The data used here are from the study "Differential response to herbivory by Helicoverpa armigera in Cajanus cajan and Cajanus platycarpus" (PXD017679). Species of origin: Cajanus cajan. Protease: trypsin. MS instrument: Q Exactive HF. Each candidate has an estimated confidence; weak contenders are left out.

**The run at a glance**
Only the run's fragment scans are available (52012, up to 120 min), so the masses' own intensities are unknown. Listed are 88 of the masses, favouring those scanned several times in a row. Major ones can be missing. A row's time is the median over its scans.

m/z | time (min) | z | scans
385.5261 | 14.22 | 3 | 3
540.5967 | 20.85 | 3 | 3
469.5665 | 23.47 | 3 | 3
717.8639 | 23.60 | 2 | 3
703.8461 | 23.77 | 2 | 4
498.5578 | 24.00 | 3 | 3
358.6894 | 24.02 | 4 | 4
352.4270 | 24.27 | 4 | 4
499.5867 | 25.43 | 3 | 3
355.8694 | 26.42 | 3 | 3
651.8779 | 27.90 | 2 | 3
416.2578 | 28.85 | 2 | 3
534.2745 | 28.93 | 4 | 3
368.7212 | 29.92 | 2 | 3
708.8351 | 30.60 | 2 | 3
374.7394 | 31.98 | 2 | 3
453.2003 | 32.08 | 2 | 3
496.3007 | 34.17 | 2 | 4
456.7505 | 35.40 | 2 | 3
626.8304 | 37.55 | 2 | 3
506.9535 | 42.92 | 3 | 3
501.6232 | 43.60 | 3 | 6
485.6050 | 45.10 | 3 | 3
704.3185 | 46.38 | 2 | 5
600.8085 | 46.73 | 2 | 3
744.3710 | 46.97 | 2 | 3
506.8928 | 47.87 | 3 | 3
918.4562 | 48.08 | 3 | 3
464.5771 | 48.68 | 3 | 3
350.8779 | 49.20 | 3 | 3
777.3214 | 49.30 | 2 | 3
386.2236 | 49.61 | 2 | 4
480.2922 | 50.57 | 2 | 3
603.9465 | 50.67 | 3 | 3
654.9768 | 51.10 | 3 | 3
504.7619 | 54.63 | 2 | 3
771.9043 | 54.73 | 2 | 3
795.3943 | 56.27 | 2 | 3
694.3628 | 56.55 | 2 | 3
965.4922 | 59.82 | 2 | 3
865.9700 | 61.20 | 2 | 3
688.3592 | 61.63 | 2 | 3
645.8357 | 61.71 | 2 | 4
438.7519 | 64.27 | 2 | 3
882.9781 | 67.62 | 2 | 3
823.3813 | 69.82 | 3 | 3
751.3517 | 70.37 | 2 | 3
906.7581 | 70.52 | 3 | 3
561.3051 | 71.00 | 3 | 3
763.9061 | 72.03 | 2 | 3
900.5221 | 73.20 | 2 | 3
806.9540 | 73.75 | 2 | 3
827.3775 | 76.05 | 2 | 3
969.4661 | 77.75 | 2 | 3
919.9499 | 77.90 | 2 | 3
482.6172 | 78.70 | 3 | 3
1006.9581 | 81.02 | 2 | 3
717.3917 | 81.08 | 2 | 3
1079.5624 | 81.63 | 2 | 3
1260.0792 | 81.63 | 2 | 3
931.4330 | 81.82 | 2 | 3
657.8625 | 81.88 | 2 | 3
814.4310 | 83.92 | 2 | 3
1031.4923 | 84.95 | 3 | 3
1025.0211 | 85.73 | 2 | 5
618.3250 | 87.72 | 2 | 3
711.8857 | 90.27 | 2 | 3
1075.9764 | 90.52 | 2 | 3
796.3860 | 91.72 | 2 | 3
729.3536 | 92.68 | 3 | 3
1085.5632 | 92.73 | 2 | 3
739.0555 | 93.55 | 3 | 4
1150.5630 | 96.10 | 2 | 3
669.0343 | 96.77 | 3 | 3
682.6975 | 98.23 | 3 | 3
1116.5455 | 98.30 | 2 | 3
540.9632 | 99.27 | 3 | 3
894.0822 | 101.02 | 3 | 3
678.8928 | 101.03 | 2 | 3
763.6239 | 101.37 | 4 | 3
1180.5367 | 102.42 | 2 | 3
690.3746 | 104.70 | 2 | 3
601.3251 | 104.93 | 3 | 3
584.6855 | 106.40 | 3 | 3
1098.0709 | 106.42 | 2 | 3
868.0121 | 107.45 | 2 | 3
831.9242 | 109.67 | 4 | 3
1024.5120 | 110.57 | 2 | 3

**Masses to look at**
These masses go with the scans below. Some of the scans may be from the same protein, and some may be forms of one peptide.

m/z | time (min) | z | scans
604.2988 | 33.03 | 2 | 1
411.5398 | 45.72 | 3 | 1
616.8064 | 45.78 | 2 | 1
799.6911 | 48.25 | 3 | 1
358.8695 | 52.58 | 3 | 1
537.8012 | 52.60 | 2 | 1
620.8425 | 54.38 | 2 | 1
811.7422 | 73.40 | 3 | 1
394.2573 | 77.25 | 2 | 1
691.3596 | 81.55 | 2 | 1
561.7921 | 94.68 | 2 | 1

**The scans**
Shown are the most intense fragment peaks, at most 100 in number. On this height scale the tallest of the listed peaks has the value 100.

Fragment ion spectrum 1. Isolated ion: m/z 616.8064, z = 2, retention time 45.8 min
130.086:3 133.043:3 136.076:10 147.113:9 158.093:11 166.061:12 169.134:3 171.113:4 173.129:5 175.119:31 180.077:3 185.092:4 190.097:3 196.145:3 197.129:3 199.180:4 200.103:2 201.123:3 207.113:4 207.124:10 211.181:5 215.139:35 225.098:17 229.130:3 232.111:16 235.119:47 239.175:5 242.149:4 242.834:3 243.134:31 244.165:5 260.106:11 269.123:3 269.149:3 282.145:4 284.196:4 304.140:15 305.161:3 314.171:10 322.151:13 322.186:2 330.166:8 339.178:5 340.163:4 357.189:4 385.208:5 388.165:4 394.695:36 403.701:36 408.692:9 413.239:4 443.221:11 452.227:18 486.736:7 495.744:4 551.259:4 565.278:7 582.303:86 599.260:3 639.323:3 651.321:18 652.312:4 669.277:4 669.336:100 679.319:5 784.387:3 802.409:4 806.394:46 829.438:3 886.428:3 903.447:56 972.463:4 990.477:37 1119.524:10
Sequence: LESPHSPYFR (prob. 0.99)
Explained peaks: 136.076: Imm-Y | 158.093: y1-NH3 | 175.119: y1 | 185.092: SP internal | 207.124: PH-CO internal | 215.139: a2 | 225.098: HS internal | 235.119: PH internal | 243.134: b2 | 304.140: SPH-H2O internal | 305.161: y2-NH3 | 322.151: SPH internal | 322.186: y2 | 330.166: b3 | 394.695: y6-H2O 2+ | 403.701: y6 2+ | 443.221: y7-H2O 2+ | 452.227: y7 2+ | 486.736: y8-H2O 2+ | 495.744: y8 2+ | 551.259: y9-H2O 2+ | 565.278: y4-NH3 | 582.303: y4 | 652.312: y5-NH3 | 669.336: y5 | 806.394: y6 | 886.428: y7-NH3 | 903.447: y7 | 972.463: y8-H2O | 990.477: y8 | 1119.524: y9

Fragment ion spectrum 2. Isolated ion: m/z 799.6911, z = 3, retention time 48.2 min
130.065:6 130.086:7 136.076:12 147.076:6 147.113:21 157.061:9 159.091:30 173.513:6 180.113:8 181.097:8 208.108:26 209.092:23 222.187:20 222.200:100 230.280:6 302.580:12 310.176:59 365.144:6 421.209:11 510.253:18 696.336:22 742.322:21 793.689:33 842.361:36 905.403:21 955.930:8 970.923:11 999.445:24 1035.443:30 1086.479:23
Sequence: QPSSSTAVNRDENDAEWAEYK (prob. 0.90)
Explained peaks: 130.086: y1-NH3 | 136.076: Imm-Y | 147.076: y2-NH3 2+ | 147.113: y1 | 159.091: Imm-W | 208.108: b2-H2O | 209.092: b2-NH3 | 310.176: y2 | 421.209: y3-H2O | 510.253: y4 | 696.336: y5 | 742.322: b14-H2O 2+ | 793.689: precursor-H2O 3+ | 842.361: b16-H2O 2+ | 905.403: y15 2+ | 955.930: y16 2+ | 970.923: b18-H2O 2+ | 999.445: y17 2+ | 1035.443: b19-H2O 2+ | 1086.479: y19 2+

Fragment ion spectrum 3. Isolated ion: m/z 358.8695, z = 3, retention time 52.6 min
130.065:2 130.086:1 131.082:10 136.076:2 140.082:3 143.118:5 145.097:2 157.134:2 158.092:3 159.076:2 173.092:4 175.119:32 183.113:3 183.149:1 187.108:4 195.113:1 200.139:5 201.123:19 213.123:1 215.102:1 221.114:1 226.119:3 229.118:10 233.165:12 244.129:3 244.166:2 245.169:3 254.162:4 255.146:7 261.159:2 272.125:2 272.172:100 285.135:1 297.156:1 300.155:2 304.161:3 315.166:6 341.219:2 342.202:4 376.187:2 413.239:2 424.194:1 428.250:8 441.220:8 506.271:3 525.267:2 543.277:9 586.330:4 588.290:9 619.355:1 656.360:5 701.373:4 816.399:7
Sequence: FLDLAKDPR (prob. 0.98)
Explained peaks: 158.092: y1-NH3 | 175.119: y1 | 200.139: AK internal | 201.123: LD-CO internal | 229.118: LD internal | 233.165: a2 | 244.129: KD internal | 254.162: y2-H2O | 255.146: y2-NH3 | 261.159: b2 | 272.172: y2 | 300.155: DLA internal | 315.166: AKD internal | 342.202: LDL internal | 376.187: b3 | 413.239: LDLA internal | 428.250: DLAK internal | 586.330: y5
Probably mixed in: SAVDLFHER/3 at m/z 358.52, with 159.076: b2 | 304.161: y2 | 441.220: y3 | 588.290: y4 | 701.373: y5 | 816.399: y6

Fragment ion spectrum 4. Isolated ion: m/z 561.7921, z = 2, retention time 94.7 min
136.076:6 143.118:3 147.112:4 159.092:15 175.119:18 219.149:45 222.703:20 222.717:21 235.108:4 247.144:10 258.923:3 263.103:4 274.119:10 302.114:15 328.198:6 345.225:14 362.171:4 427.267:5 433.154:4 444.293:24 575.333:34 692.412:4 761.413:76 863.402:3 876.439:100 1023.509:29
Sequence: VFDWMVGIR (prob. 0.99)
Explained peaks: 159.092: Imm-W | 175.119: y1 | 219.149: a2 | 235.108: FD-CO internal | 247.144: b2 | 263.103: FD internal | 274.119: DW-CO internal | 302.114: DW internal | 328.198: y3-NH3 | 345.225: y3 | 362.171: b3 | 427.267: y4-NH3 | 433.154: DWM internal | 444.293: y4 | 575.333: y5 | 761.413: y6 | 876.439: y7 | 1023.509: y8

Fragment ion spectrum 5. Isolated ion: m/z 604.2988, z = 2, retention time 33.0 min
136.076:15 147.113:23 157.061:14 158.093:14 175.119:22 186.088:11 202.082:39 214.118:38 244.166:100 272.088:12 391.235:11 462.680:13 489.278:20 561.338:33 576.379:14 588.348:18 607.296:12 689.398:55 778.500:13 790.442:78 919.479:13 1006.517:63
Sequence: SNSETTVSNLR (prob. 0.99)
Explained peaks: 158.093: y1-NH3 | 175.119: y1 | 202.082: b2 | 272.088: b3-NH3 | 489.278: y4 | 588.348: y5 | 689.398: y6 | 790.442: y7 | 919.479: y8 | 1006.517: y9

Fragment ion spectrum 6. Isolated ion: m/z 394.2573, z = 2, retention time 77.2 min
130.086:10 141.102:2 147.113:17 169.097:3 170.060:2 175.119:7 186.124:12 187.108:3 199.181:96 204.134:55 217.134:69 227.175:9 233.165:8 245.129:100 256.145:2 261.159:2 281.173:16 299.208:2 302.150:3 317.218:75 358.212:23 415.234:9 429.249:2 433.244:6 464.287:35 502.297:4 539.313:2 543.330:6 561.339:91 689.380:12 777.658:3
Sequence: IIPFLGK (prob. 0.90)
Explained peaks: 130.086: y1-NH3 | 147.113: y1 | 186.124: y2-H2O | 187.108: y2-NH3 | 199.181: a2 | 204.134: y2 | 217.134: PF-CO internal | 227.175: b2 | 233.165: FL-CO internal | 245.129: PF internal | 261.159: FL internal | 281.173: y5 2+ | 299.208: y3-H2O | 317.218: y3 | 358.212: IPF internal | 415.234: PFLG internal | 464.287: y4 | 561.339: y5

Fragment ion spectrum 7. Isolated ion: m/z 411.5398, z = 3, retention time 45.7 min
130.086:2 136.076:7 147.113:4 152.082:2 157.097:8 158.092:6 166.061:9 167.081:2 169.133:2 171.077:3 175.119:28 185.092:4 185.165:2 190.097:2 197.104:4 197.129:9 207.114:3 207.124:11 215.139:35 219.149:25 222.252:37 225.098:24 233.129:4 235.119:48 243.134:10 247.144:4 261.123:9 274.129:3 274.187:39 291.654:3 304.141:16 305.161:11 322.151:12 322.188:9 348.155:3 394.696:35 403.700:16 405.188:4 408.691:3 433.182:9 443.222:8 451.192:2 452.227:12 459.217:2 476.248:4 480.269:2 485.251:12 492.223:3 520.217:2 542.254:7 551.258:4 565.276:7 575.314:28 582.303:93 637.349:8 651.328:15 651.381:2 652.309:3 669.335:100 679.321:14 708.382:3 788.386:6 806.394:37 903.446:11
Same neutral mass as scan 1, at another charge and at about the same time. Recurring here: scan 1's y1, y2, y4, y5, y6, y6 2+, y7 and y7 2+.
Sequence: LESPHSPYFR (prob. 0.99)
Explained peaks: 136.076: Imm-Y | 157.097: SP-CO internal | 158.092: y1-NH3 | 167.081: SP-H2O internal | 175.119: y1 | 185.092: SP internal | 197.104: HS-CO internal | 207.124: PH-CO internal | 215.139: a2 | 225.098: HS internal | 233.129: PY-CO internal | 235.119: PH internal | 243.134: b2 | 261.123: PY internal | 291.654: y4 2+ | 304.141: SPH-H2O internal | 305.161: y2-NH3 | 322.151: SPH internal | 322.188: y2 | 348.155: SPY internal | 394.696: y6-H2O 2+ | 403.700: y6 2+ | 443.222: y7-H2O 2+ | 451.192: ESPH internal | 452.227: y7 2+ | 485.251: y3 | 551.258: y9-H2O 2+ | 565.276: y4-NH3 | 582.303: y4 | 651.328: y5-H2O | 652.309: y5-NH3 | 669.335: y5 | 788.386: y6-H2O | 806.394: y6 | 903.446: y7

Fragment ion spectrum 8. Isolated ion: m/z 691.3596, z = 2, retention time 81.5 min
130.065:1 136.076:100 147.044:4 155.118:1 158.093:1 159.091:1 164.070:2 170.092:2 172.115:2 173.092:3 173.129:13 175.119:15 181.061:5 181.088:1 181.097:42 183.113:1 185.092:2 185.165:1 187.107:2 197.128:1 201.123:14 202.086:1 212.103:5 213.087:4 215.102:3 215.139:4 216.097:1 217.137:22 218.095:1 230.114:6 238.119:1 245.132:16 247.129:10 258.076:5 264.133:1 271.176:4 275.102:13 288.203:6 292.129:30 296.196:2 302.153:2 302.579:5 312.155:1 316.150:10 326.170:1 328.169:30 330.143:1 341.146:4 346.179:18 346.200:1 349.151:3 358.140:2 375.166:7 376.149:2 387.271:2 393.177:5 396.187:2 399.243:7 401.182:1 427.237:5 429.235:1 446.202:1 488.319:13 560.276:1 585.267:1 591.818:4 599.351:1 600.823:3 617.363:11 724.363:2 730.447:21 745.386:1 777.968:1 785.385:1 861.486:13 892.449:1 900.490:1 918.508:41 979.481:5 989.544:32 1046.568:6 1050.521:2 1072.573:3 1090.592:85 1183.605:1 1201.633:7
Sequence: YQTAGMLETVLR (prob. 0.99)
Explained peaks: 136.076: Imm-Y | 158.093: y1-NH3 | 173.092: TA internal | 173.129: TV-CO internal | 175.119: y1 | 183.113: TV-H2O internal | 201.123: TV internal | 212.103: QT-H2O internal | 217.137: ML-CO internal | 230.114: QT internal | 245.132: ML internal | 264.133: a2 | 271.176: y2-NH3 | 275.102: b2-NH3 | 288.203: y2 | 292.129: b2 | 302.153: GML internal | 375.166: b3-H2O | 376.149: b3-NH3 | 387.271: y3 | 393.177: b3 | 446.202: b4-H2O | 488.319: y4 | 599.351: y5-H2O | 600.823: y11-H2O 2+ | 617.363: y5 | 730.447: y6 | 861.486: y7 | 900.490: y8-H2O | 918.508: y8 | 989.544: y9 | 1072.573: y10-H2O | 1090.592: y10 | 1201.633: y11-NH3
Probably mixed in: DAFASFGDVVEAR/2 at m/z 692.33, with 745.386: y7 | 892.449: y8 | 979.481: y9 | 1050.521: y10

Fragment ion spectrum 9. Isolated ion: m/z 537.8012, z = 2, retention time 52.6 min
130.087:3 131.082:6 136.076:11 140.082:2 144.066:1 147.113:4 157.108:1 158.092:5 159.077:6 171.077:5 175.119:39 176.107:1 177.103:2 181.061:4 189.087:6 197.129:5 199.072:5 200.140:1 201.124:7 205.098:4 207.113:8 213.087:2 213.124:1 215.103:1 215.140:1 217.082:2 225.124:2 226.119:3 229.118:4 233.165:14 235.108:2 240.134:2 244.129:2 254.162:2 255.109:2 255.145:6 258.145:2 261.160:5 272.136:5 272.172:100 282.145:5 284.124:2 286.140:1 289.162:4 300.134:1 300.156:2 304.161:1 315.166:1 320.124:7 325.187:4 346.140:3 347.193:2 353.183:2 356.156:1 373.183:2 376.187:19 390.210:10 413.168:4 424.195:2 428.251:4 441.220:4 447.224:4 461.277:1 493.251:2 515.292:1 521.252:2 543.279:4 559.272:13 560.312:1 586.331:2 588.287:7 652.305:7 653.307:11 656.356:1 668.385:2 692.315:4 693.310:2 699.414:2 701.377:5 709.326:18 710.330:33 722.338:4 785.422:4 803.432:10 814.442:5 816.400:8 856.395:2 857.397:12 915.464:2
Same neutral mass as scan 3, in a different charge state and at about the same time. Shared peaks include that scan's b2, b3, y1, y2 and y5.
Sequence: FLDLAKDPR (prob. 0.99)
Explained peaks: 157.108: y1-H2O | 158.092: y1-NH3 | 175.119: y1 | 233.165: a2 | 254.162: y2-H2O | 255.145: y2-NH3 | 261.160: b2 | 272.172: y2 | 300.156: DLA internal | 315.166: AKD internal | 376.187: b3 | 428.251: DLAK internal | 515.292: y4 | 560.312: b5 | 586.331: y5 | 699.414: y6 | 785.422: b7-H2O | 803.432: b7 | 814.442: y7

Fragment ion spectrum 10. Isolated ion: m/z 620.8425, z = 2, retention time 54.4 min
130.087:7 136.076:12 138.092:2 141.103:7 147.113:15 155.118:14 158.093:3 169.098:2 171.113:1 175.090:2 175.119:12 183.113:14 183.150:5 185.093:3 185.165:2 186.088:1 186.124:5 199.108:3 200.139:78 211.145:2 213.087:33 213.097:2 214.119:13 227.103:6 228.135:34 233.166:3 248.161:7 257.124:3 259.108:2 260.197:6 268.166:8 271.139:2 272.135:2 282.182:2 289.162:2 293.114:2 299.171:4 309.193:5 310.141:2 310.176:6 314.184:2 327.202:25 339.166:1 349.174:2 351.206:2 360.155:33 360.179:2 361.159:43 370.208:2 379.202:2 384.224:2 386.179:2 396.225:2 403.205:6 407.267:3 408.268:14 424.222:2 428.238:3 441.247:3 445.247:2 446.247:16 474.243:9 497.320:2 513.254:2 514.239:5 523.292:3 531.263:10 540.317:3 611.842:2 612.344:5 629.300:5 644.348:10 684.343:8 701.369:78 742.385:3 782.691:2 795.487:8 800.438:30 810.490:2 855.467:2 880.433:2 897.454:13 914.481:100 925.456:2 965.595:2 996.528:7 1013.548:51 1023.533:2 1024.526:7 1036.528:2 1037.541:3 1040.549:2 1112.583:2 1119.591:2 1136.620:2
Sequence: NLVNVGLQNNR (prob. 0.99)
Explained peaks: 158.093: y1-NH3 | 171.113: GL internal | 175.119: y1 | 186.124: VN-CO internal | 200.139: a2 | 214.119: VN internal | 228.135: b2 | 271.139: NVG internal | 272.135: y2-NH3 | 289.162: y2 | 299.171: GLQ internal | 309.193: b3-H2O | 310.176: b3-NH3 | 327.202: b3 | 370.208: VNVG internal | 384.224: NVGL internal | 386.179: y3-NH3 | 403.205: y3 | 424.222: b4-NH3 | 441.247: b4 | 513.254: y4-H2O | 514.239: y4-NH3 | 523.292: b5-NH3 | 531.263: y4 | 540.317: b5 | 611.842: precursor-H2O 2+ | 644.348: y5 | 684.343: y6-NH3 | 701.369: y6 | 800.438: y7 | 897.454: y8-NH3 | 914.481: y8 | 996.528: y9-NH3 | 1013.548: y9

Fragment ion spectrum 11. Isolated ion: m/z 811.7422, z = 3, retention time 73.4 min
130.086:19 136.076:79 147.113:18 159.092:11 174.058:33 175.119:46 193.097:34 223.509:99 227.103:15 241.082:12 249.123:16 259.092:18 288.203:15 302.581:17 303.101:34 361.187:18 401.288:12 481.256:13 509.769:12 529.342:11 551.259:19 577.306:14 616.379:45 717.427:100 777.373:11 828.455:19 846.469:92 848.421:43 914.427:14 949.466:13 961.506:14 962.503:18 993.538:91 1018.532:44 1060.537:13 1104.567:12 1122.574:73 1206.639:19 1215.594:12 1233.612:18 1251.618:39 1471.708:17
Sequence: KIHENPELGYQ[Deamidated]EFETSQLIR selected as M+1 (prob. 0.90)
Explained peaks: 136.076: Imm-Y | 175.119: y1 | 227.103: PE internal | 241.082: Q[Deamidated]E-H2O internal | 259.092: Q[Deamidated]E internal | 288.203: y2 | 401.288: y3 | 481.256: b8 2+ | 509.769: b9 2+ | 529.342: y4 | 616.379: y5 | 717.427: y6 | 828.455: y7-H2O | 846.469: y7 | 848.421: b7 | 961.506: b8 | 962.503: b8 M+1 | 993.538: y8 | 1018.532: b9 | 1104.567: y9-H2O | 1122.574: y9 | 1233.612: y10-H2O | 1251.618: y10 | 1471.708: y12

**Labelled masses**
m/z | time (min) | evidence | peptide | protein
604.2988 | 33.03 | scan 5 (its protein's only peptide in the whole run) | SNSETTVSNLR | Myosin-11 (A0A151U8R7) (rests on one peptide)
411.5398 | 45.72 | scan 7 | LESPHSPYFR | IAA-amino acid hydrolase ILR1-like 4 (A0A151SU81)
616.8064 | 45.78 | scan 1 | LESPHSPYFR | IAA-amino acid hydrolase ILR1-like 4 (A0A151SU81)
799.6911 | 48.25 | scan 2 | QPSSSTAVNRDENDAEWAEYK | Uncharacterized protein (A0A151T092)
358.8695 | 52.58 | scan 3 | FLDLAKDPR | IAA-amino acid hydrolase ILR1-like 4 (A0A151SU81)
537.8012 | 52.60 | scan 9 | FLDLAKDPR | IAA-amino acid hydrolase ILR1-like 4 (A0A151SU81)
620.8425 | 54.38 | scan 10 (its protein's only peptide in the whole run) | NLVNVGLQNNR | Receptor protein kinase TMK1 (A0A151S145) (rests on one peptide)
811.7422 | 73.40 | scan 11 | KIHENPELGYQ[Deamidated]EFETSQLIR selected as M+1 | IAA-amino acid hydrolase ILR1-like 4 (A0A151SU81)
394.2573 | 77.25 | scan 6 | IIPFLGK | Uncharacterized protein (A0A151T092)
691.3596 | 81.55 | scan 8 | YQTAGMLETVLR | Uncharacterized protein (A0A151T092)
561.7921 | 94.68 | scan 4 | VFDWMVGIR | IAA-amino acid hydrolase ILR1-like 4 (A0A151SU81)

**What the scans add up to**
- Scans 1, 3, 4, 7, 9 and 11: 4 peptides of IAA-amino acid hydrolase ILR1-like 4 (KK1_013758, A0A151SU81). These scans cover residues 35-52, 54-73 and 393-402 of its 441 residues.
- Scans 2, 6 and 8: 3 peptides of Uncharacterized protein (KK1_022813, A0A151T092). These scans cover residues 113-133, 182-193 and 274-280 of its 406 residues.